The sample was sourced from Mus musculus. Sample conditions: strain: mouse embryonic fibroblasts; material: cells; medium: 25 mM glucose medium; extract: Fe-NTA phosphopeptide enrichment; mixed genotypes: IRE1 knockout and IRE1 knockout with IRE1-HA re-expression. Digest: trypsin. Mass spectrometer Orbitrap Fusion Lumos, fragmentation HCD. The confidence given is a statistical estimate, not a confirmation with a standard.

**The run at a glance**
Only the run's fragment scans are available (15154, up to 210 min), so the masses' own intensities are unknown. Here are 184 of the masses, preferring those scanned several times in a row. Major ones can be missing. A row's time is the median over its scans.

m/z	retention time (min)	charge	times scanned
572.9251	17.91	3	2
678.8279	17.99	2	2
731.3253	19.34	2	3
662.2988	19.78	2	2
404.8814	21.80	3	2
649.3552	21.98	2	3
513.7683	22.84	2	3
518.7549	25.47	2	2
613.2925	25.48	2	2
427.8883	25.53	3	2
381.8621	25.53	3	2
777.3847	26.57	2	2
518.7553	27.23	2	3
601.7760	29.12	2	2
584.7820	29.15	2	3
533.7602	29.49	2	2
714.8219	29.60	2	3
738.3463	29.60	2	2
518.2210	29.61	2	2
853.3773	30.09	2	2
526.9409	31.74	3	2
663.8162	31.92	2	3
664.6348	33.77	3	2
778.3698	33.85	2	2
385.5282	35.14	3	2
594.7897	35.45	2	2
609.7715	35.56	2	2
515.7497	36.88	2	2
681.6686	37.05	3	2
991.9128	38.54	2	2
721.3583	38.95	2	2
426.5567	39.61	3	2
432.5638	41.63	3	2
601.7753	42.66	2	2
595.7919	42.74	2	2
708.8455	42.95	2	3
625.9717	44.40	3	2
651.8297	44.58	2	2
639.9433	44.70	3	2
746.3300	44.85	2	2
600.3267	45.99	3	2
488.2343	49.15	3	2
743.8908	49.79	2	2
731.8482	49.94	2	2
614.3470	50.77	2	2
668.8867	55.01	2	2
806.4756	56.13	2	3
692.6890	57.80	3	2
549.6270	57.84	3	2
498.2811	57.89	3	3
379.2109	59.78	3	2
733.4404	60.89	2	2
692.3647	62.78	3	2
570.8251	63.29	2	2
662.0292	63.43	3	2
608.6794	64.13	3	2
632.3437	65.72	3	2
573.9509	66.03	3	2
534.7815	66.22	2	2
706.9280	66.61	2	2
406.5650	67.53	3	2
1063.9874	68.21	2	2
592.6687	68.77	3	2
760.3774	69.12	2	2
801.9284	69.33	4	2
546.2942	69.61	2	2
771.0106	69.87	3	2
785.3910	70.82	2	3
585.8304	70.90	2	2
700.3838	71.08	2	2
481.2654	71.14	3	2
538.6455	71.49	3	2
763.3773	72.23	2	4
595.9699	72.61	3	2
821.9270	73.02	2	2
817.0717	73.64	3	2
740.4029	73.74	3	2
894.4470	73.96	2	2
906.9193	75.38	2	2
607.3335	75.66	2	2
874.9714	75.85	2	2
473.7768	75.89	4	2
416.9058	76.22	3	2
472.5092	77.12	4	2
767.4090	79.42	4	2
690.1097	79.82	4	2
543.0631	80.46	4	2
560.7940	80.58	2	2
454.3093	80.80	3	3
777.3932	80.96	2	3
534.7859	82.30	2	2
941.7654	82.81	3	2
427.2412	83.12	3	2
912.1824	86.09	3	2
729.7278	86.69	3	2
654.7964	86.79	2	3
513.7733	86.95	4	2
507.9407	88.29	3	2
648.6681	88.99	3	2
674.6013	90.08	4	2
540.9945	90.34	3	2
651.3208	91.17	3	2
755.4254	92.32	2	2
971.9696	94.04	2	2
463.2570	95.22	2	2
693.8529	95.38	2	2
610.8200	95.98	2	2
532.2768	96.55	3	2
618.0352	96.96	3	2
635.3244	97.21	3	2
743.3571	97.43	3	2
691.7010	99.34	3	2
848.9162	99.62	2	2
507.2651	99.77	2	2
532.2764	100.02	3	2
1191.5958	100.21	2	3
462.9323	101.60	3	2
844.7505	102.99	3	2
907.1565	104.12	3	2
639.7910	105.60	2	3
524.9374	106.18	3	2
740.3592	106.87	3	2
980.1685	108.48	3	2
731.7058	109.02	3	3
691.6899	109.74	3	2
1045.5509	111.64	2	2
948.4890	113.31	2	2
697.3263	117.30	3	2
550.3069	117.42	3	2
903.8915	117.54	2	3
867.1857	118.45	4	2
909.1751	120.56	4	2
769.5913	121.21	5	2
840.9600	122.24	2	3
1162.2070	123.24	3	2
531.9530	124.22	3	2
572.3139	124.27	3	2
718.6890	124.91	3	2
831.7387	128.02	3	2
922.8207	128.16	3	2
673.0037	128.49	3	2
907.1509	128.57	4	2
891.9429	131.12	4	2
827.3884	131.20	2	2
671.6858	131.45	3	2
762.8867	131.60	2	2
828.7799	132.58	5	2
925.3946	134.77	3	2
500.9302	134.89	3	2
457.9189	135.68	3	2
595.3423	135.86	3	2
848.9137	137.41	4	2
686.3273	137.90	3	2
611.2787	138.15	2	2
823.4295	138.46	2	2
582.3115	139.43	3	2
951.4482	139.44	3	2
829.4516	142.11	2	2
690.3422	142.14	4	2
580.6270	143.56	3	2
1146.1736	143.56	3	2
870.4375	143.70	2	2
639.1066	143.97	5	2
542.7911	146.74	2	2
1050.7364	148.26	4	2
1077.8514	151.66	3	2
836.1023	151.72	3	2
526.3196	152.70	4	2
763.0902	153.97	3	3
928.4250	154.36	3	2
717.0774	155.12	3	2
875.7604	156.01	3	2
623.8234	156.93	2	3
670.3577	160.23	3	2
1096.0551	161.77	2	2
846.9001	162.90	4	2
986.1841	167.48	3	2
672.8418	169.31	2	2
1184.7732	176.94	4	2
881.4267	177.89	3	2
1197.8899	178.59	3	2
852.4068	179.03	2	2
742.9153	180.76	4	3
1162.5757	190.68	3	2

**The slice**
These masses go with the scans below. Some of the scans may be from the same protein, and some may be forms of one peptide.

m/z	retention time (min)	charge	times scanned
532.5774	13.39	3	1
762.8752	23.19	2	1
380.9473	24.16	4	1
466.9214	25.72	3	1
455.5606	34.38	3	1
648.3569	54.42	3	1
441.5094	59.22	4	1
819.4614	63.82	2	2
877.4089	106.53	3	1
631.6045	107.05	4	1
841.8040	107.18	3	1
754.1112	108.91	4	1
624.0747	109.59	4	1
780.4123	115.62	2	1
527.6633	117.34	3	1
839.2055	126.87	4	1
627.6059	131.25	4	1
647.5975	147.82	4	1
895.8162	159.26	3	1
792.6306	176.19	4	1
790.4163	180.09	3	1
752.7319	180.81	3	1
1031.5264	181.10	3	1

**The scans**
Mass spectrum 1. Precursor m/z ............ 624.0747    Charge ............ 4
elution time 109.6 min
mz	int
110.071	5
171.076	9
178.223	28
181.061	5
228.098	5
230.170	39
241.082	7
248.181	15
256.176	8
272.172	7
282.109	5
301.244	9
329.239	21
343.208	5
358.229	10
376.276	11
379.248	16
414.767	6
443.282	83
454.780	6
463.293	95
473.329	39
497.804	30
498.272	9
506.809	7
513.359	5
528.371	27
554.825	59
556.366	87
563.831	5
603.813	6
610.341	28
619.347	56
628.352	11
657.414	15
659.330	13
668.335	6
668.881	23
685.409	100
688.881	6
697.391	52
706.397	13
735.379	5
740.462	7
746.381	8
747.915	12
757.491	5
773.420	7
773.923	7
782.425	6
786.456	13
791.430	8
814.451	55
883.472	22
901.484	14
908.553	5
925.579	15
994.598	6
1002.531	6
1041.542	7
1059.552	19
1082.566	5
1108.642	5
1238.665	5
Interpreted peaks: cleaved tag = 230.170 | a1 = 301.244 | b1 = 329.239 | y1 = 376.276 | y5²⁺ = 379.248 | y6²⁺ = 414.767 | b2 = 443.282 | y7-NH3²⁺ = 454.780 | y7²⁺ = 463.293 | y2 = 473.329 | y8-H3PO4²⁺ = 497.804 | a3 = 528.371 | y9-H3PO4²⁺ = 554.825 | b3 = 556.366 | y9²⁺ = 603.813 | y10-H3PO4²⁺ = 619.347 | a4 = 657.414 | y10-H2O²⁺ = 659.330 | y10²⁺ = 668.335 | y11-H3PO4²⁺ = 668.881 | b4 = 685.409 | y12-H3PO4²⁺ = 697.391 | y5-NH3 = 740.462 | y12²⁺ = 746.381 | y13-H3PO4²⁺ = 747.915 | y5 = 757.491 | a5 = 786.456 | y14-H3PO4²⁺ = 791.430 | b5 = 814.451 | b6-H2O = 883.472 | b6 = 901.484 | y7-NH3 = 908.553 | y7 = 925.579 | y8-H3PO4 = 994.598 | b7 = 1002.531 | b8-H2O = 1041.542 | b8 = 1059.552 | y9-H3PO4 = 1108.642
Ranking:
- [+229.1629]-VNLEESTGVENS[+79.9663]PAGARPK[+229.1629] | firm

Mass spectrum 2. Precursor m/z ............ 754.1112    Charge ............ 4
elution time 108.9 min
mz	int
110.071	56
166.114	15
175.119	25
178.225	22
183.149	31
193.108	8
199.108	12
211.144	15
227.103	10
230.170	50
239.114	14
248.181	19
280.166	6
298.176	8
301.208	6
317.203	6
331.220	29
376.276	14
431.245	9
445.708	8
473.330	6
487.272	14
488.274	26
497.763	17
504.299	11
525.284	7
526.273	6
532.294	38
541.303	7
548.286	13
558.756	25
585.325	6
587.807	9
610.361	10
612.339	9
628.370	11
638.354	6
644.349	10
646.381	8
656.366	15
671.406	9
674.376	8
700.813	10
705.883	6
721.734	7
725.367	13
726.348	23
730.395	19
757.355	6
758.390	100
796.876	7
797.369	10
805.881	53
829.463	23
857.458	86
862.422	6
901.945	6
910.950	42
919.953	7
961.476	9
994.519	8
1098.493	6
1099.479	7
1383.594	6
Interpreted peaks: imm H = 110.071 | y2²⁺ = 166.114 | y1 = 175.119 | internal PL-CO = 183.149 | internal TP = 199.108 | internal PL = 211.144 | internal PE = 227.103 | cleaved tag = 230.170 | internal HT = 239.114 | internal PIS-H2O = 280.166 | internal PIS = 298.176 | b1 = 317.203 | y2 = 331.220 | b2 = 431.245 | y7²⁺ = 445.708 | b7²⁺ = 497.763 | a3 = 504.299 | b3 = 532.294 | b8²⁺ = 548.286 | y9²⁺ = 558.756 | b9-H2O²⁺ = 587.807 | b10-H2O²⁺ = 644.349 | y12-H3PO4²⁺ = 700.813 | a5 = 730.395 | y13-H3PO4²⁺ = 757.355 | b5 = 758.390 | y14-H3PO4²⁺ = 805.881 | a6 = 829.463 | b6 = 857.458 | y15-H3PO4²⁺ = 862.422 | y16-H3PO4²⁺ = 910.950 | y17-H3PO4²⁺ = 961.476 | b7 = 994.519 | y9-H2O = 1098.493 | y9-NH3 = 1099.479
Ranking:
- [+229.1629]-SNTPEVHTPLPISQS[+79.9663]PENESNDRR | fair
- [+229.1629]-SNTPEVHTPLPIS[+79.9663]QSPENESNDRR | speculative
Localization is not certain.

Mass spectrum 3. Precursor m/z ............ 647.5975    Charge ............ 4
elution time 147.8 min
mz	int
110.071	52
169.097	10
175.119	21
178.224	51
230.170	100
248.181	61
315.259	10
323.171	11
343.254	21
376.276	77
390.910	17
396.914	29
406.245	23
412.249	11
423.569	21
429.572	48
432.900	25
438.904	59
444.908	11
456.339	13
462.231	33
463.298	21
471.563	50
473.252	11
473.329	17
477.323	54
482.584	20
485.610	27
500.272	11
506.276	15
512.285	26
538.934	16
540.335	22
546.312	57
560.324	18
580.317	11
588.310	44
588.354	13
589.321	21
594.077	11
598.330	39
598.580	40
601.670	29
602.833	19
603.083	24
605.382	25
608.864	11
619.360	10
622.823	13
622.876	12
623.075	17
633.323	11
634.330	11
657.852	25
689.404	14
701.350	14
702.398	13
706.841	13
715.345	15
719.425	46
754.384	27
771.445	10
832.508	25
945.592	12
Interpreted peaks: imm H = 110.071 | cleaved tag = 230.170 | a1 = 315.259 | b1 = 343.254 | y1 = 376.276 | b8³⁺ = 471.563 | y2 = 477.323 | b5-H3PO4²⁺ = 512.285 | y8²⁺ = 588.354 | b7-H3PO4²⁺ = 589.321 | y3 = 605.382 | b8-H3PO4²⁺ = 657.852 | y4-NH3 = 702.398 | b8²⁺ = 706.841 | y4 = 719.425 | y5 = 832.508 | y6 = 945.592
Ranking:
- [+229.1629]-IS[+79.9663]SK[+229.1629]S[+79.9663]PGHMVILNQTK[+229.1629] | tentative
- [+229.1629]-ISS[+79.9663]K[+229.1629]S[+79.9663]PGHMVILNQTK[+229.1629] | speculative
- [+229.1629]-IS[+79.9663]S[+79.9663]K[+229.1629]SPGHMVILNQTK[+229.1629] | speculative
Localization is not certain.

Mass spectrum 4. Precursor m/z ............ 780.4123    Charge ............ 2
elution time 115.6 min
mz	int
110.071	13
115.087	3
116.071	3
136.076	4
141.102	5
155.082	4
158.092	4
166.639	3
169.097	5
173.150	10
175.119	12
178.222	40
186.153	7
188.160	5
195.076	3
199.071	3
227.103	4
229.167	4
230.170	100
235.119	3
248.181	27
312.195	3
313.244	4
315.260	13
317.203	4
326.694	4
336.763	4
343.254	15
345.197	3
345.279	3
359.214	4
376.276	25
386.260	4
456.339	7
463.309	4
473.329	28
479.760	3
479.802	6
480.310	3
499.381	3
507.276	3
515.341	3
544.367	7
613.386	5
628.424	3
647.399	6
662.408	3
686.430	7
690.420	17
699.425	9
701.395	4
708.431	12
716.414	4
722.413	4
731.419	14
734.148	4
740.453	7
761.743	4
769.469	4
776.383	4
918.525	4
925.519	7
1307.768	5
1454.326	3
Interpreted peaks: cleaved tag = 230.170 | a1 = 315.260 | b1 = 343.254 | y1 = 376.276 | b2 = 456.339 | y2 = 473.329 | b4 = 686.430 | precursor-H3PO4²⁺ = 731.419 | b5-CH4SO = 769.469
Ranking:
- [+229.1629]-IIETM[+15.9949]SS[+79.9663]PK[+229.1629] | tentative
- [+229.1629]-IIETM[+15.9949]S[+79.9663]SPK[+229.1629] | speculative
- [+229.1629]-IIET[+79.9663]M[+15.9949]SSPK[+229.1629] | speculative
Localization is not certain.

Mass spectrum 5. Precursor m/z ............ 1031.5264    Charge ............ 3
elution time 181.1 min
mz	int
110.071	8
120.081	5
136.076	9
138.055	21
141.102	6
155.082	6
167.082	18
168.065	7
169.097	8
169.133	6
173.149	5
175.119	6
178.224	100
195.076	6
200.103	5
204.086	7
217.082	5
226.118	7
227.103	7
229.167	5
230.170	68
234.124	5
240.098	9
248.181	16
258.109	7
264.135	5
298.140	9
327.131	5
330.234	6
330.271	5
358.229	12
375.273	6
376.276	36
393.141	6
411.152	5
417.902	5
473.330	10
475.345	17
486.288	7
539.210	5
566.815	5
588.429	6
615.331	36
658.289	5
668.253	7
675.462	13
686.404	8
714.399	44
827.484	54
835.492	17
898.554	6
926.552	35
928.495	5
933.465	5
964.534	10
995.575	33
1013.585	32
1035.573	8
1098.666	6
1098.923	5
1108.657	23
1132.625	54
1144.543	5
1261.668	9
Interpreted peaks: internal PA-CO = 141.102 | internal PA = 169.097 | internal SE = 217.082 | internal EP = 227.103 | cleaved tag = 230.170 | internal QE-H2O = 240.098 | internal QE = 258.109 | internal EPA = 298.140 | a1 = 330.234 | b1 = 358.229 | y1 = 376.276 | y2 = 475.345 | b2 = 486.288 | y8²⁺ = 566.815 | y3 = 588.429 | b3 = 615.331 | internal PAEC[+57.0215]SL = 658.289 | y4 = 675.462 | a4 = 686.404 | b4 = 714.399 | b5 = 827.484 | y5 = 835.492 | a6 = 898.554 | b6 = 926.552 | y6 = 964.534 | b7-H2O = 995.575 | b7 = 1013.585 | y7 = 1035.573 | b8-H2O = 1108.657 | y8 = 1132.625 | y9 = 1261.668
Ranking:
- [+229.1629]-QQEVLVSLPS[+79.9663]PSEQEPAEC[+57.0215]SLVK[+229.1629] | good
- [+229.1629]-QQEVLVSLPSPS[+79.9663]EQEPAEC[+57.0215]SLVK[+229.1629] | speculative
Localization is not certain.

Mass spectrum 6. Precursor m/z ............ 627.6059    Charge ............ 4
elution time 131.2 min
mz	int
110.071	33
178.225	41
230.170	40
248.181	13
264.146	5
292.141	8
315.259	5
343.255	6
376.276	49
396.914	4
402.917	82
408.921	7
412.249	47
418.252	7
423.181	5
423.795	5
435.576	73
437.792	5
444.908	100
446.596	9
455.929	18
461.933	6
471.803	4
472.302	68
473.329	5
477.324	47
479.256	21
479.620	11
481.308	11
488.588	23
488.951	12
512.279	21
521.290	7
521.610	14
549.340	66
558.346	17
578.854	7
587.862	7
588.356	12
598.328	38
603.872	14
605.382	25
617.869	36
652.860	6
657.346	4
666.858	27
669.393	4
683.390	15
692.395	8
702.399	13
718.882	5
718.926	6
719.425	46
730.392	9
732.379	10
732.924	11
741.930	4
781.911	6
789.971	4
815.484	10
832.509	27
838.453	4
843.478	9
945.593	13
Interpreted peaks: imm H = 110.071 | cleaved tag = 230.170 | internal PGH = 292.141 | a1 = 315.259 | b1 = 343.255 | y1 = 376.276 | internal PGHM = 423.181 | b4²⁺ = 437.792 | b8³⁺ = 444.908 | b5-H3PO4²⁺ = 472.302 | y2 = 477.324 | b9³⁺ = 488.588 | b5²⁺ = 521.290 | b10³⁺ = 521.610 | b7-H3PO4²⁺ = 549.340 | y8²⁺ = 588.356 | b7²⁺ = 598.328 | y3 = 605.382 | b8-H3PO4²⁺ = 617.869 | b8²⁺ = 666.858 | b9-H3PO4²⁺ = 683.390 | y4-NH3 = 702.399 | y4 = 719.425 | b9²⁺ = 732.379 | b10-H3PO4²⁺ = 732.924 | b10²⁺ = 781.911 | y5-NH3 = 815.484 | y5 = 832.509 | b11²⁺ = 838.453 | y6 = 945.593
Ranking:
- [+229.1629]-ISSK[+229.1629]S[+79.9663]PGHMVILNQTK[+229.1629] | good
- [+229.1629]-IS[+79.9663]SK[+229.1629]SPGHMVILNQTK[+229.1629] | speculative
Localization is not certain.

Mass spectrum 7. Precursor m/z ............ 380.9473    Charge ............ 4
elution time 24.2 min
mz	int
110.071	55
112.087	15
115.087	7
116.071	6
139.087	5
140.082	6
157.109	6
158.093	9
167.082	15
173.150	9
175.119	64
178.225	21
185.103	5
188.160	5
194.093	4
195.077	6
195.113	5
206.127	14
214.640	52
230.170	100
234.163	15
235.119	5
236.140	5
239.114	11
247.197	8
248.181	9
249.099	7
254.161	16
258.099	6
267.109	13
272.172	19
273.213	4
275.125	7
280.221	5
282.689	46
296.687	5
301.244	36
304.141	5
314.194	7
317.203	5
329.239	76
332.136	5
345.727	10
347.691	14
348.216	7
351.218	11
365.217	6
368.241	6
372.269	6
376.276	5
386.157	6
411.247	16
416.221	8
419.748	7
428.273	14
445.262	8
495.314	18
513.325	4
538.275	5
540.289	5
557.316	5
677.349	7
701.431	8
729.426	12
Interpreted peaks: imm H = 110.071 | imm R-NH3 = 112.087 | y1-H2O = 157.109 | y1-NH3 = 158.093 | y1 = 175.119 | y3-NH3²⁺ = 206.127 | y3²⁺ = 214.640 | cleaved tag = 230.170 | internal PH = 235.119 | internal HE-CO = 239.114 | internal HE-H2O = 249.099 | internal PR = 254.161 | internal HE = 267.109 | internal HH = 275.125 | a1 = 301.244 | y2-NH3 = 314.194 | b1 = 329.239 | y5²⁺ = 347.691 | b5-H3PO4²⁺ = 365.217 | y3-NH3 = 411.247 | y6²⁺ = 416.221 | y3 = 428.273 | b3-H3PO4 = 495.314 | y4-NH3 = 540.289 | y4 = 557.316 | y5-NH3 = 677.349 | b5-H3PO4 = 729.426
Ranking:
- [+229.1629]-VPS[+79.9663]PHHEPRR | firm

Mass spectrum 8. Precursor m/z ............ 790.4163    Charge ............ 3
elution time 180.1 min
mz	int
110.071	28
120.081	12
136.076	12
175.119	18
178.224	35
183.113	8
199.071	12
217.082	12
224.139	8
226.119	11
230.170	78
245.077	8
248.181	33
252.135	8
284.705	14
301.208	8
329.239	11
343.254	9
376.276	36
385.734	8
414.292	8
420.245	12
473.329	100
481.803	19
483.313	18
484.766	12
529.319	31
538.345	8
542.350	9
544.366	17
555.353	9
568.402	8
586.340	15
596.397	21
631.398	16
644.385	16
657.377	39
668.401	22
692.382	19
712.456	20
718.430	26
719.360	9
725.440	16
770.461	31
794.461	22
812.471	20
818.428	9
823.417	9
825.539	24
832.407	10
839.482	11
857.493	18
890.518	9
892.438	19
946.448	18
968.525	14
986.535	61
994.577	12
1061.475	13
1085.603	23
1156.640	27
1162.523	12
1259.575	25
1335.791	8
Interpreted peaks: cleaved tag = 230.170 | b1 = 329.239 | y1 = 376.276 | y2 = 473.329 | y3 = 544.366 | b3 = 586.340 | y4 = 631.398 | b4 = 657.377 | y5 = 718.430 | b5 = 770.461 | b6-H2O = 839.482 | b6 = 857.493 | b7-H2O = 968.525 | b7 = 986.535 | b8 = 1085.603 | b9 = 1156.640
Ranking:
- [+229.1629]-VEQALSEVASS[+79.9663]LQSSAPK[+229.1629] | fair
- [+229.1629]-VEQALSEVAS[+79.9663]SLQSSAPK[+229.1629] | speculative
Localization is not certain.

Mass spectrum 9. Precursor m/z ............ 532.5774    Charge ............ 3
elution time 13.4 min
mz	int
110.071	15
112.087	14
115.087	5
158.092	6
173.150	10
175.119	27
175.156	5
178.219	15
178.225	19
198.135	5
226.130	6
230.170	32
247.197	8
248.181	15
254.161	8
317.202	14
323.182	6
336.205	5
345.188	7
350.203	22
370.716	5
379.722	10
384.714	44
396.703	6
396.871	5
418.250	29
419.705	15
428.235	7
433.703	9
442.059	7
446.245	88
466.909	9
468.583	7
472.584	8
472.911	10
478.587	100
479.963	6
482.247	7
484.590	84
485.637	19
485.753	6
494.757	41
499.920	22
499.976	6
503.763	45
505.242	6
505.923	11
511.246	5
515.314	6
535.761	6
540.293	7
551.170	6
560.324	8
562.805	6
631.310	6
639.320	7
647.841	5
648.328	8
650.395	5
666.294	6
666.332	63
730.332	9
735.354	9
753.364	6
Interpreted peaks: imm H = 110.071 | imm R-NH3 = 112.087 | y1-NH3 = 158.092 | y1 = 175.119 | cleaved tag = 230.170 | b1 = 317.202 | y3-CH4SO = 345.188 | b4²⁺ = 350.203 | b5-H3PO4²⁺ = 384.714 | a2 = 418.250 | b2-H2O = 428.235 | b5²⁺ = 433.703 | b2 = 446.245 | y4-CH4SO = 482.247 | precursor-H3PO4³⁺ = 499.920 | precursor-CH4SO³⁺ = 511.246 | y6-CH4SO = 666.332 | y6 = 730.332
Ranking:
- [+229.1629]-SEPRS[+79.9663]PSHSM[+15.9949]R | firm

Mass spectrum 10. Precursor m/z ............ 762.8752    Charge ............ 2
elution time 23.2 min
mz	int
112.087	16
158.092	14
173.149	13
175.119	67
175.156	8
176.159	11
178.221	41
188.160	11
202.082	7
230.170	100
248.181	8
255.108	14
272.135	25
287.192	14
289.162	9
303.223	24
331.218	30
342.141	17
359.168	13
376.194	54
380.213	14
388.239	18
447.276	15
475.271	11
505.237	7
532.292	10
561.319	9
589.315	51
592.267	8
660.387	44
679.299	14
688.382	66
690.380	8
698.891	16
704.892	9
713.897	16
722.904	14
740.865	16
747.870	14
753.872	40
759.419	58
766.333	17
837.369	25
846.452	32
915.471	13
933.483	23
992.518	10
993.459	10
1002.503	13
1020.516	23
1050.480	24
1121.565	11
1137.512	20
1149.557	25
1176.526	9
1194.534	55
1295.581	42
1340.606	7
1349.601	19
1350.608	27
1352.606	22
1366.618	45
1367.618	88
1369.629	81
Interpreted peaks: imm R-NH3 = 112.087 | y1-NH3 = 158.092 | y1 = 175.119 | internal SN = 202.082 | cleaved tag = 230.170 | y2-NH3 = 272.135 | y2 = 289.162 | a1 = 303.223 | b1 = 331.218 | y3-NH3 = 359.168 | y3 = 376.194 | b2 = 388.239 | a3 = 447.276 | b3 = 475.271 | y4 = 505.237 | b4 = 532.292 | a5 = 561.319 | b5 = 589.315 | y5 = 592.267 | a6 = 660.387 | y6 = 679.299 | b6 = 688.382 | precursor-H2O²⁺ = 753.872 | b7 = 759.419 | y7 = 766.333 | y8 = 837.369 | b8 = 846.452 | b9-H2O = 915.471 | b9 = 933.483 | a10 = 992.518 | y10 = 993.459 | b10-H2O = 1002.503 | b10 = 1020.516 | y11 = 1050.480 | a11 = 1121.565 | y12 = 1137.512 | b11 = 1149.557 | y13-H2O = 1176.526 | y13 = 1194.534
Ranking:
- [+229.1629]-TGSGGVASSSESNR | firm

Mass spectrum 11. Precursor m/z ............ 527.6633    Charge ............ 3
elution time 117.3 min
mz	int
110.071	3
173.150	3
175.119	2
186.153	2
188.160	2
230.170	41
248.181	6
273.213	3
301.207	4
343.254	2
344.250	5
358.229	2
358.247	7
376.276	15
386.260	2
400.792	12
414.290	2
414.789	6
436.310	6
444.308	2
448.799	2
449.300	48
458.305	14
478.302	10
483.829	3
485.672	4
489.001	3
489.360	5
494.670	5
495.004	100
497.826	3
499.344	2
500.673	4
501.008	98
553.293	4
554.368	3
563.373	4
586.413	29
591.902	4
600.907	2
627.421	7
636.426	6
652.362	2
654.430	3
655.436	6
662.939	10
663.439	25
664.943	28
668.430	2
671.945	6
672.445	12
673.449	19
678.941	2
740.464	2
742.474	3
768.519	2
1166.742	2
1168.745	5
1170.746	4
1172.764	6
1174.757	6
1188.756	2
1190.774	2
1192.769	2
Interpreted peaks: cleaved tag = 230.170 | a1 = 273.213 | b1 = 301.207 | b2 = 358.229 | b3²⁺ = 358.247 | y1 = 376.276 | b4²⁺ = 414.789 | b5-H3PO4²⁺ = 449.300 | y2 = 489.360 | precursor-H3PO4³⁺ = 495.004 | b6-H3PO4²⁺ = 497.826 | b7-H3PO4²⁺ = 554.368 | y3 = 586.413 | y7-H3PO4²⁺ = 591.902 | y4-H3PO4 = 655.436 | y5-H3PO4 = 768.519
Ranking:
- [+229.1629]-AGK[+229.1629]LS[+79.9663]PLK[+229.1629] | firm

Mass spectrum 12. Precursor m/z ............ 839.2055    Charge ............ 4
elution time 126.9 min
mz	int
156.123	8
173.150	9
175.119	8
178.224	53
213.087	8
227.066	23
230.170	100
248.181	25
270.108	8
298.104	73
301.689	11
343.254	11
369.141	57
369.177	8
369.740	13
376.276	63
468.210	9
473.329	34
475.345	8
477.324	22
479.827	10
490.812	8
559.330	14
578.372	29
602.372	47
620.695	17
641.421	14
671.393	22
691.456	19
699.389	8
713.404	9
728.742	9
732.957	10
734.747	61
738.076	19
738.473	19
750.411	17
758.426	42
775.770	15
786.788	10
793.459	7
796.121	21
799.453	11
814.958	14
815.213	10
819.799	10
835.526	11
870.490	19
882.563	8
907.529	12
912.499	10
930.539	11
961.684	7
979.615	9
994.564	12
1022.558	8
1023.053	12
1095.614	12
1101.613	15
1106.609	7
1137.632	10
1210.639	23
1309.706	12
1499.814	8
Interpreted peaks: cleaved tag = 230.170 | y3²⁺ = 301.689 | b1 = 343.254 | y1 = 376.276 | b3 = 559.330 | y3 = 602.372 | b11³⁺ = 620.695 | y4-H3PO4 = 671.393 | b14³⁺ = 734.747 | b15³⁺ = 758.426 | b16³⁺ = 796.121 | y5-H3PO4 = 799.453 | b17³⁺ = 819.799 | y6-H3PO4 = 870.490 | internal PK[+229.1629]DVQD = 912.499 | b11²⁺ = 930.539 | b14²⁺ = 1101.613
Ranking:
- [+229.1629]-ITDSEASK[+229.1629]PK[+229.1629]DVQDAIAQS[+79.9663]PEK[+229.1629] | good

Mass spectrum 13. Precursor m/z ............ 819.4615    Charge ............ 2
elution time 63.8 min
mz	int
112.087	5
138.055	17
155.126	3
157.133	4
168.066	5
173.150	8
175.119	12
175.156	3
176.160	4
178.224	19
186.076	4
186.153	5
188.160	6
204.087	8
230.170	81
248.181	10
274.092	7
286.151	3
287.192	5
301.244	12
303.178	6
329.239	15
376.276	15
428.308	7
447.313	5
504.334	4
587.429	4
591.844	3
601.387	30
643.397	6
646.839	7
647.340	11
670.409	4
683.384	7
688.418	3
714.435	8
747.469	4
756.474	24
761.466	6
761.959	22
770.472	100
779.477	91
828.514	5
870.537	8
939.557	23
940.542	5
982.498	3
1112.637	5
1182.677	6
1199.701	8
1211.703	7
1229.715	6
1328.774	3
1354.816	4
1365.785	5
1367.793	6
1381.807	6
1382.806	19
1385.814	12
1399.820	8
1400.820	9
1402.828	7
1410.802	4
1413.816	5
Interpreted peaks: imm R-NH3 = 112.087 | cleaved tag = 230.170 | a1 = 301.244 | b1 = 329.239 | y1 = 376.276 | b2 = 428.308 | y2 = 447.313 | y3 = 504.334 | y4 = 601.387 | b4 = 643.397 | y5-H3PO4 = 670.409 | b5 = 714.435 | precursor-H3PO4²⁺ = 770.472 | b6 = 870.537 | b7-H3PO4 = 939.557 | y9-H3PO4 = 1112.637 | y10-H3PO4 = 1211.703
Ranking:
- [+229.1629]-VVTNARS[+79.9663]PGAK[+229.1629] | firm

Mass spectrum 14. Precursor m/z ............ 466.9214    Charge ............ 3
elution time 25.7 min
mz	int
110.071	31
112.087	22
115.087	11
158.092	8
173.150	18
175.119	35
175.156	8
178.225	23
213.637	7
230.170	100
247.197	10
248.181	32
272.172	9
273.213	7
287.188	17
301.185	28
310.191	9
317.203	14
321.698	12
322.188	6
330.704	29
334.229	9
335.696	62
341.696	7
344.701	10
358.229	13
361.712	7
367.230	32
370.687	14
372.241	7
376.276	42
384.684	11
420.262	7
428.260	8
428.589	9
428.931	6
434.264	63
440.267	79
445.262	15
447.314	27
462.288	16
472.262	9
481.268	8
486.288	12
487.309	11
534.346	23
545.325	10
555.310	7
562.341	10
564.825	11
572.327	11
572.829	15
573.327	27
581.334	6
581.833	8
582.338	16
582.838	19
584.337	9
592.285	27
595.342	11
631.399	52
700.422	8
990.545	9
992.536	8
Interpreted peaks: imm R-NH3 = 112.087 | cleaved tag = 230.170 | b3²⁺ = 301.185 | b1 = 317.203 | b4-H3PO4²⁺ = 335.696 | y1 = 376.276 | b4²⁺ = 384.684 | precursor-H3PO4³⁺ = 434.264 | b2 = 445.262 | y2 = 447.314 | y3 = 534.346 | b3-NH3 = 584.337 | y4 = 631.399 | y5-H3PO4 = 700.422
Ranking:
- [+229.1629]-SQRS[+79.9663]PSAK[+229.1629] | firm

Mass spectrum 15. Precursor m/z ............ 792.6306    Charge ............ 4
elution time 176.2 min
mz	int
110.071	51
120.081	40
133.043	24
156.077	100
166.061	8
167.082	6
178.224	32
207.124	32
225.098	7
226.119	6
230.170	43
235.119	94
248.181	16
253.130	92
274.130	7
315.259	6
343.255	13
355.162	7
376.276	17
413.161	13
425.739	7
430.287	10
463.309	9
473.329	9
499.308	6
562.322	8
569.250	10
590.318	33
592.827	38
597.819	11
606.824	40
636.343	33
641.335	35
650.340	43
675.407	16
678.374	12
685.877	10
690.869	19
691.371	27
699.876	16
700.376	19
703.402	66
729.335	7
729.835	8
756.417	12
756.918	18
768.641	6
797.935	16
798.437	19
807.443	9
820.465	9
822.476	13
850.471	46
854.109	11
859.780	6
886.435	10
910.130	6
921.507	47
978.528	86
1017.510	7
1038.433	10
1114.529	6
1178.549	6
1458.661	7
Interpreted peaks: imm H = 110.071 | imm F = 120.081 | imm C(cam) = 133.043 | y1 = 156.077 | internal HS = 225.098 | internal PQ = 226.119 | cleaved tag = 230.170 | y2-H2O = 235.119 | y2 = 253.130 | a1 = 315.259 | b1 = 343.255 | internal PQE = 355.162 | y3 = 413.161 | b2 = 430.287 | a3 = 562.322 | y5 = 569.250 | b3 = 590.318 | b9-H2O²⁺ = 597.819 | b9²⁺ = 606.824 | b10-H2O²⁺ = 641.335 | b10²⁺ = 650.340 | a4 = 675.407 | b11-H2O²⁺ = 690.869 | b11-H2O²⁺ isotope = 691.371 | b11²⁺ = 699.876 | b11²⁺ isotope = 700.376 | b4 = 703.402 | y13-H3PO4²⁺ = 729.335 | y13-H3PO4²⁺ isotope = 729.835 | b12²⁺ = 756.417 | b12²⁺ isotope = 756.918 | b13-H2O²⁺ = 797.935 | b13-H2O²⁺ isotope = 798.437 | a5 = 822.476 | b5 = 850.471 | b6 = 921.507 | b7 = 978.528 | y9 = 1038.433
Ranking:
- [+229.1629]-LSC[+57.0215]LFAGPHSVLTPPRS[+79.9663]PQEDGVC[+57.0215]PH | tentative
- [+229.1629]-LSC[+57.0215]LFAGPHSVLT[+79.9663]PPRSPQEDGVC[+57.0215]PH | tentative
Localization is not certain.

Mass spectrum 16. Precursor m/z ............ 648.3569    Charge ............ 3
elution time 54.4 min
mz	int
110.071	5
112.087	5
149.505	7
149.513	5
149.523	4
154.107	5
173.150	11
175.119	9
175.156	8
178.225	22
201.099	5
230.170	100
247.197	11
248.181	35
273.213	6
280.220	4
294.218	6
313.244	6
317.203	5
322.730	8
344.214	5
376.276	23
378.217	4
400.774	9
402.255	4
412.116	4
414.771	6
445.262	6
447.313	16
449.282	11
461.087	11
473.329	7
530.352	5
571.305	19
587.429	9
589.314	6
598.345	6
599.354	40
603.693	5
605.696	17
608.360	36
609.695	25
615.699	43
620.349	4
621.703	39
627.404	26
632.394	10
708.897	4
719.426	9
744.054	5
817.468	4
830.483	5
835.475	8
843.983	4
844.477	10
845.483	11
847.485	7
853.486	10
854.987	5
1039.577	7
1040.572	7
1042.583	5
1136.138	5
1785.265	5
Interpreted peaks: cleaved tag = 230.170 | b1²⁺ = 294.218 | b2²⁺ = 322.730 | y1 = 376.276 | b4²⁺ = 414.771 | y2 = 447.313 | b5-H3PO4²⁺ = 449.282 | b1 = 587.429 | precursor-H3PO4³⁺ = 615.699 | y4 = 632.394 | y5 = 719.426 | y7 = 847.485
Ranking:
- [+229.1629]-K[+229.1629]GPSS[+79.9663]TGASGQAK[+229.1629] | good
- [+229.1629]-K[+229.1629]GPS[+79.9663]STGASGQAK[+229.1629] | speculative
Localization is not certain.

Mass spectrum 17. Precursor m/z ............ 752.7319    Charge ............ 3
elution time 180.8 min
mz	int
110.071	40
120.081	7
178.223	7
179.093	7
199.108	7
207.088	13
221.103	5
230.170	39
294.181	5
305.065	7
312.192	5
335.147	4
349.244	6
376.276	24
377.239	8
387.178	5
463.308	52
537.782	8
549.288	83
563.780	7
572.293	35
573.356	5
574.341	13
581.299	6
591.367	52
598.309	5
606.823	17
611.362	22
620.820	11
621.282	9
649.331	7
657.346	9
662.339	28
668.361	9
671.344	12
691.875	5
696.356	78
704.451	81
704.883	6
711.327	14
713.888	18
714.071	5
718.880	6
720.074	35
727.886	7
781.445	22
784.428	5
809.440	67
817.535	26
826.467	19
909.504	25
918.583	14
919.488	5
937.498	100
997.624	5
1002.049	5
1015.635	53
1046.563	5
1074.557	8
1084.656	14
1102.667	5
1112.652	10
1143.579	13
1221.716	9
Interpreted peaks: imm H = 110.071 | imm F = 120.081 | internal PT = 199.108 | cleaved tag = 230.170 | internal PTI-H2O = 294.181 | internal HS[+79.9663] = 305.065 | internal PTI = 312.192 | a1 = 349.244 | y1 = 376.276 | b1 = 377.239 | y2 = 463.308 | b7²⁺ = 537.782 | b3 = 549.288 | b8-H3PO4²⁺ = 572.293 | y3-H2O = 573.356 | y3-NH3 = 574.341 | y3 = 591.367 | y9-H3PO4²⁺ = 611.362 | b9-H3PO4²⁺ = 620.820 | b8²⁺ = 621.282 | a4 = 668.361 | b10-H3PO4²⁺ = 671.344 | b4 = 696.356 | y4 = 704.451 | b10-H2O²⁺ = 711.327 | precursor-H3PO4³⁺ = 720.074 | b11-H3PO4²⁺ = 727.886 | a5 = 781.445 | b12-H3PO4²⁺ = 784.428 | b5 = 809.440 | y5 = 817.535 | a6 = 909.504 | y6 = 918.583 | b6-H2O = 919.488 | b6 = 937.498 | y7-H2O = 997.624 | y7 = 1015.635 | a7 = 1046.563 | b7 = 1074.557 | y8-H3PO4 = 1084.656 | b8-H3PO4 = 1143.579 | y9-H3PO4 = 1221.716
Ranking:
- [+229.1629]-FGDFLQHS[+79.9663]PTILQSK[+229.1629] | firm

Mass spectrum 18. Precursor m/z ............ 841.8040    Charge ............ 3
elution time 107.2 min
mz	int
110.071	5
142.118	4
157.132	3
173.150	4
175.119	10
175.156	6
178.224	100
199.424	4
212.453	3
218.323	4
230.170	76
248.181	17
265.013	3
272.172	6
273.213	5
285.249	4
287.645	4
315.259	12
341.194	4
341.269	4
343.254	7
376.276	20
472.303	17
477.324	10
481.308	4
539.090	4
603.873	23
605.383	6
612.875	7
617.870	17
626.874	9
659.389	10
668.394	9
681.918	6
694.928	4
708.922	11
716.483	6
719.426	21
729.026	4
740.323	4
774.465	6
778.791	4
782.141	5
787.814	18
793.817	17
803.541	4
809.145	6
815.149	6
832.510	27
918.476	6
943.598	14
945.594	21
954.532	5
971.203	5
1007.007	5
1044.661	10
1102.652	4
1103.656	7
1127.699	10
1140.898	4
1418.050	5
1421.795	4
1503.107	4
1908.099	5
Compared with scan 6, this peptide measures about 16.00 Da heavier. Recurring here: that scan's b1, y1, y2, y3, y4, y5 and y6.
Interpreted peaks: imm H = 110.071 | cleaved tag = 230.170 | a1 = 315.259 | b1 = 343.254 | y1 = 376.276 | b5-H3PO4²⁺ = 472.303 | y2 = 477.324 | y3 = 605.383 | b8-H3PO4²⁺ = 617.870 | y4 = 719.426 | precursor-H3PO4³⁺ = 809.145 | y5 = 832.510 | b5-H3PO4 = 943.598 | y6 = 945.594 | y7 = 1044.661 | y8-CH4SO = 1127.699
Ranking:
- [+229.1629]-ISSK[+229.1629]S[+79.9663]PGHM[+15.9949]VILNQTK[+229.1629] | fair
- [+229.1629]-IS[+79.9663]SK[+229.1629]SPGHM[+15.9949]VILNQTK[+229.1629] | speculative
- [+229.1629]-ISS[+79.9663]K[+229.1629]SPGHM[+15.9949]VILNQTK[+229.1629] | speculative
Localization is not certain.

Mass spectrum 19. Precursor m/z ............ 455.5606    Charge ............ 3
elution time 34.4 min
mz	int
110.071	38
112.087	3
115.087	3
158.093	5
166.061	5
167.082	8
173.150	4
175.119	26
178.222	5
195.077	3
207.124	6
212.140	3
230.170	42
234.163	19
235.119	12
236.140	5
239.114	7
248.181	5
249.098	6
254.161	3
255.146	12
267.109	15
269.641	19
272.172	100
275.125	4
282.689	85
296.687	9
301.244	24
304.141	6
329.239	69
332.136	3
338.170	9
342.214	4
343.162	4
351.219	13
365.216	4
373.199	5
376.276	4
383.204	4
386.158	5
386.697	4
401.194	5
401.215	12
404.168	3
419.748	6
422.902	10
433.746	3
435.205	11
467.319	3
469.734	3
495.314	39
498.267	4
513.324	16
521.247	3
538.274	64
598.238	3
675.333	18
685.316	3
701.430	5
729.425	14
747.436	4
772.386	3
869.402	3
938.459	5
Compared with scan 7, the neutral mass is about 156.10 Da lighter. Recurring here: that scan's b1 and y1. Moved by the same mass, divided by the ion's charge: that scan's y3 to 272.172 (y2 here), y4 to 401.215 (y3 here), y5²⁺ to 269.641 (y4²⁺ here), y6²⁺ to 338.170 (y5²⁺ here).
Interpreted peaks: imm H = 110.071 | imm R-NH3 = 112.087 | y1-NH3 = 158.093 | y1 = 175.119 | internal PH-CO = 207.124 | cleaved tag = 230.170 | internal PH = 235.119 | internal HE-CO = 239.114 | internal HE-H2O = 249.098 | y2-H2O = 254.161 | y2-NH3 = 255.146 | internal HE = 267.109 | y4²⁺ = 269.641 | y2 = 272.172 | internal HH = 275.125 | a1 = 301.244 | b1 = 329.239 | y5²⁺ = 338.170 | b5-H3PO4²⁺ = 365.216 | y3-H2O = 383.204 | internal HHE-H2O = 386.158 | y6²⁺ = 386.697 | y3 = 401.215 | internal HHE = 404.168 | precursor-H3PO4³⁺ = 422.902 | b6-H3PO4²⁺ = 433.746 | y8-H3PO4²⁺ = 469.734 | b3-H3PO4 = 495.314 | b7-H3PO4²⁺ = 498.267 | y4-NH3 = 521.247 | y4 = 538.274 | y5 = 675.333 | b5-H3PO4 = 729.425 | y6 = 772.386 | y8-H3PO4 = 938.459
Ranking:
- [+229.1629]-VPS[+79.9663]PHHEPR | firm

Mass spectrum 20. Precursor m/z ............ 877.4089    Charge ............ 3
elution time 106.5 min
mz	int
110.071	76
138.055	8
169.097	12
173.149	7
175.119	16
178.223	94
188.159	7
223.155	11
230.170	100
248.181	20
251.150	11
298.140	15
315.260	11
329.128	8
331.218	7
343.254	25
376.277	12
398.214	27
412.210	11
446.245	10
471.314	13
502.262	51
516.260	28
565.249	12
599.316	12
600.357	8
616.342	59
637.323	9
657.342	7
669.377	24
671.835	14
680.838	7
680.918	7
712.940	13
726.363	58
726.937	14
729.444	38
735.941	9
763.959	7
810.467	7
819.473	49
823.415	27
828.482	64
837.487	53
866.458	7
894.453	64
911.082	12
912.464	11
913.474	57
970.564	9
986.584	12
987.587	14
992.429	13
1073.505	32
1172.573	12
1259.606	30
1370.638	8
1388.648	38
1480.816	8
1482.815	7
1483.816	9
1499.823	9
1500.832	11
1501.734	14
Interpreted peaks: imm H = 110.071 | internal PA = 169.097 | y1 = 175.119 | internal HI-CO = 223.155 | cleaved tag = 230.170 | internal HI = 251.150 | internal PAE = 298.140 | internal C[+57.0215]PA = 329.128 | a1 = 331.218 | b2 = 446.245 | y5-NH3 = 502.262 | b9-H3PO4²⁺ = 516.260 | b9²⁺ = 565.249 | y6-NH3 = 599.316 | y6 = 616.342 | b11-H3PO4²⁺ = 637.323 | b5 = 657.342 | b12-H3PO4²⁺ = 680.838 | b6-H3PO4 = 726.363 | b7-H3PO4 = 823.415 | b8-H3PO4 = 894.453 | y9 = 913.474 | b8 = 992.429 | y10 = 1073.505 | y11 = 1172.573 | y12 = 1259.606 | y13-H2O = 1370.638 | y13 = 1388.648 | y14 = 1501.734
Ranking:
- [+229.1629]-ESGPGS[+79.9663]PAHIESVC[+57.0215]PAEPVSASR | firm

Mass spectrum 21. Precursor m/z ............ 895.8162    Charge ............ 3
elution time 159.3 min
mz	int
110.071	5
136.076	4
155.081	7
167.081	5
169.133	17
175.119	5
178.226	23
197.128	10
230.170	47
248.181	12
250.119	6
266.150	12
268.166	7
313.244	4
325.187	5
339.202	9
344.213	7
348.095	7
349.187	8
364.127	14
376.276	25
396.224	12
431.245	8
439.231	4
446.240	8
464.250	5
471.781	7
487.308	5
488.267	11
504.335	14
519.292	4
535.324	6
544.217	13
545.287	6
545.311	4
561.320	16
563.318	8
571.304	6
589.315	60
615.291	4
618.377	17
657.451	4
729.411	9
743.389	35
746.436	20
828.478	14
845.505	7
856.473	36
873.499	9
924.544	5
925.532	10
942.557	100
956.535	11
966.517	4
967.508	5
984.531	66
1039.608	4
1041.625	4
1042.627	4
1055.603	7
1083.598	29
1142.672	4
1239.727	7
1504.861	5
Interpreted peaks: internal PG = 155.081 | internal VP-CO = 169.133 | internal VP = 197.128 | cleaved tag = 230.170 | internal PGL = 268.166 | internal QVP = 325.187 | b1 = 344.213 | internal PVS[+79.9663] = 364.127 | y1 = 376.276 | internal PGLQ = 396.224 | b2 = 431.245 | internal PVQN = 439.231 | y6²⁺ = 471.781 | y2-NH3 = 487.308 | b3 = 488.267 | y2 = 504.335 | a4 = 561.320 | b4-H2O = 571.304 | b4 = 589.315 | y3 = 618.377 | y4-NH3 = 729.411 | b6 = 743.389 | y4 = 746.436 | y5-NH3 = 828.478 | y5 = 845.505 | b7 = 856.473 | y6-NH3 = 925.532 | y6 = 942.557 | a8 = 956.535 | b8-H2O = 966.517 | b8-NH3 = 967.508 | b8 = 984.531 | y7 = 1041.625 | y7 isotope = 1042.627 | a9 = 1055.603 | b9 = 1083.598 | y8 = 1142.672 | y9 = 1239.727 | y12-H3PO4 = 1504.861
Ranking:
- [+229.1629]-NSGTPGLQVPVS[+79.9663]PTVPVQNQK[+229.1629] | firm

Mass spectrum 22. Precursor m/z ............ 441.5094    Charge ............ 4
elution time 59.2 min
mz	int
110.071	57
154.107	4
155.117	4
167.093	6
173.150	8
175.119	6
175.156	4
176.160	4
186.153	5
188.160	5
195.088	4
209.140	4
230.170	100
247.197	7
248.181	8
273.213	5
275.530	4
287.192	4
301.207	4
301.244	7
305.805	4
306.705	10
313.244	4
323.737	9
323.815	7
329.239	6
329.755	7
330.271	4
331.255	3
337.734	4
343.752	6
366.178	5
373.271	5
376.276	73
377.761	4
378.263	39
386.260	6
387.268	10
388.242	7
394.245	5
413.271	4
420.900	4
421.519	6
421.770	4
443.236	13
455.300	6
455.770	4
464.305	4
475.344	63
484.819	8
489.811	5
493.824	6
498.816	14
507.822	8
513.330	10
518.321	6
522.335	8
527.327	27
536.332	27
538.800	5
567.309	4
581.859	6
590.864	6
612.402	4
Interpreted peaks: imm H = 110.071 | internal GH-CO = 167.093 | internal GH = 195.088 | cleaved tag = 230.170 | a1 = 301.244 | y3²⁺ = 306.705 | b1 = 329.239 | b2²⁺ = 343.752 | y1 = 376.276 | b3-H3PO4²⁺ = 378.263 | b5-H3PO4²⁺ = 455.300 | y7²⁺ = 455.770 | y2 = 475.344 | b6-H3PO4²⁺ = 498.816 | b7-H3PO4²⁺ = 527.327 | b6-H2O²⁺ = 538.800 | b7-H2O²⁺ = 567.309 | y3 = 612.402
Ranking:
- [+229.1629]-VK[+229.1629]S[+79.9663]PGSGHVK[+229.1629] | good

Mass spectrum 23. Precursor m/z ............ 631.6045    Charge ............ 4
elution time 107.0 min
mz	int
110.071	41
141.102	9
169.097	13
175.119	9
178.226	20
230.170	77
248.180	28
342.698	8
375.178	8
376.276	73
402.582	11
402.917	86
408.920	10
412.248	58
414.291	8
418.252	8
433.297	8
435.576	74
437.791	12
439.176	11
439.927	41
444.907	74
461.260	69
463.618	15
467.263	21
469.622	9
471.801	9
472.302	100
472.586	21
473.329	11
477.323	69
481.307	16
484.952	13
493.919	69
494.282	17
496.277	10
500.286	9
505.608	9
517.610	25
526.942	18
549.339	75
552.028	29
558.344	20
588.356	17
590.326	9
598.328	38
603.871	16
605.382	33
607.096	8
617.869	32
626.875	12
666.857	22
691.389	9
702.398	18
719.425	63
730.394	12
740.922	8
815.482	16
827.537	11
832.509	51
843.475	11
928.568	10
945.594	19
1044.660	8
Relative to scan 6, the neutral mass is about 15.99 Da heavier. The peaks in common include scan 6's b8²⁺, b8³⁺, y1, y2, y3, y4, y5 and y6. Shifted by that mass, divided by the ion's charge: scan 6's b9³⁺ to 493.919, b10³⁺ to 526.942.
Interpreted peaks: imm H = 110.071 | cleaved tag = 230.170 | y1 = 376.276 | b4²⁺ = 437.791 | internal PGHM[+15.9949] = 439.176 | b8³⁺ = 444.907 | b5-H3PO4²⁺ = 472.302 | y2 = 477.323 | b9³⁺ = 493.919 | b10³⁺ = 526.942 | b7-H3PO4²⁺ = 549.339 | y3-NH3 = 588.356 | b7²⁺ = 598.328 | y3 = 605.382 | b8-H3PO4²⁺ = 617.869 | b8²⁺ = 666.857 | b9-H3PO4²⁺ = 691.389 | y4-NH3 = 702.398 | y4 = 719.425 | b10-H3PO4²⁺ = 740.922 | y5-NH3 = 815.482 | y5 = 832.509 | y6-NH3 = 928.568 | y6 = 945.594 | y7 = 1044.660
Ranking:
- [+229.1629]-ISSK[+229.1629]S[+79.9663]PGHM[+15.9949]VILNQTK[+229.1629] | good
- [+229.1629]-IS[+79.9663]SK[+229.1629]SPGHM[+15.9949]VILNQTK[+229.1629] | speculative
Localization is not certain.

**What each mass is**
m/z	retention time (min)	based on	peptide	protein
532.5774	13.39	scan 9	[+229.1629]-SEPRS[+79.9663]PSHSM[+15.9949]R	Kmt2a
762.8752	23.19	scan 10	[+229.1629]-TGSGGVASSSESNR	Sf3a2
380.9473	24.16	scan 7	[+229.1629]-VPS[+79.9663]PHHEPRR	Rhbdf1
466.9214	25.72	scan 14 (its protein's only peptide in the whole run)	[+229.1629]-SQRS[+79.9663]PSAK[+229.1629]	Tmem74 (rests on one peptide)
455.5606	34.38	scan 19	[+229.1629]-VPS[+79.9663]PHHEPR	Rhbdf1
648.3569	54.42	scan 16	[+229.1629]-K[+229.1629]GPSS[+79.9663]TGASGQAK[+229.1629] (site uncertain)	Sltm
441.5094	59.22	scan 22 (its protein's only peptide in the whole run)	[+229.1629]-VK[+229.1629]S[+79.9663]PGSGHVK[+229.1629]	Trim2 (rests on one peptide)
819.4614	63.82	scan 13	[+229.1629]-VVTNARS[+79.9663]PGAK[+229.1629]	Sltm
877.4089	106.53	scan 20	[+229.1629]-ESGPGS[+79.9663]PAHIESVC[+57.0215]PAEPVSASR	Kmt2a
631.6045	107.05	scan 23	[+229.1629]-ISSK[+229.1629]S[+79.9663]PGHM[+15.9949]VILNQTK[+229.1629] (site uncertain)	Sltm
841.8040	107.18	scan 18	[+229.1629]-ISSK[+229.1629]S[+79.9663]PGHM[+15.9949]VILNQTK[+229.1629] (site uncertain)	Sltm
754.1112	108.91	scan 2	[+229.1629]-SNTPEVHTPLPISQS[+79.9663]PENESNDRR (site uncertain)	Kmt2a
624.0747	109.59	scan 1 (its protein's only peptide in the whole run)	[+229.1629]-VNLEESTGVENS[+79.9663]PAGARPK[+229.1629]	Scfd1 (rests on one peptide)
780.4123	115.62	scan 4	[+229.1629]-IIETM[+15.9949]SS[+79.9663]PK[+229.1629] (site uncertain)	Kif20b
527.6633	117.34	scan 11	[+229.1629]-AGK[+229.1629]LS[+79.9663]PLK[+229.1629]	Kmt2a (or a close relative)
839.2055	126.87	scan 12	[+229.1629]-ITDSEASK[+229.1629]PK[+229.1629]DVQDAIAQS[+79.9663]PEK[+229.1629]	Sltm
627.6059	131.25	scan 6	[+229.1629]-ISSK[+229.1629]S[+79.9663]PGHMVILNQTK[+229.1629] (site uncertain)	Sltm
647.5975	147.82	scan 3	[+229.1629]-IS[+79.9663]SK[+229.1629]S[+79.9663]PGHMVILNQTK[+229.1629] (site uncertain)	Sltm
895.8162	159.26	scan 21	[+229.1629]-NSGTPGLQVPVS[+79.9663]PTVPVQNQK[+229.1629]	Kmt2a
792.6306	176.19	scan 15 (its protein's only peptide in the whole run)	[+229.1629]-LSC[+57.0215]LFAGPHSVLTPPRS[+79.9663]PQEDGVC[+57.0215]PH (site uncertain)	Snx8 (rests on one peptide)
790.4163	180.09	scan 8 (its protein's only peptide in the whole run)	[+229.1629]-VEQALSEVASS[+79.9663]LQSSAPK[+229.1629] (site uncertain)	Ttc7b (rests on one peptide)
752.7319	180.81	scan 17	[+229.1629]-FGDFLQHS[+79.9663]PTILQSK[+229.1629]	Kif20b
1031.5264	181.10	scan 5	[+229.1629]-QQEVLVSLPS[+79.9663]PSEQEPAEC[+57.0215]SLVK[+229.1629] (site uncertain)	Arhgef40

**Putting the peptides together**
- Scans 2, 9, 11, 20 and 21: 5 peptides of Histone-lysine N-methyltransferase 2A (Kmt2a, P55200). These scans cover residues 273-280, 502-525, 744-754, 2537-2559 and 3021-3041 of its 3966 residues. 1 of the peptides could also come from a close relative.
- Scans 3, 6, 12, 13, 16, 18 and 23: 4 peptides of SAFB-like transcription modulator (Sltm, Q8CH25). These scans cover residues 271-292, 340-352, 415-425 and 548-563 of its 1031 residues.
- Scans 4 and 17: 2 peptides of Kinesin-like protein KIF20B (Kif20b, Q80WE4). These scans cover residues 1687-1701 and 1705-1713 of its 1774 residues.
- Scans 7 and 19: 2 peptides of Inactive rhomboid protein 1 (Rhbdf1, Q6PIX5). These scans cover residues 59-68 of its 856 residues.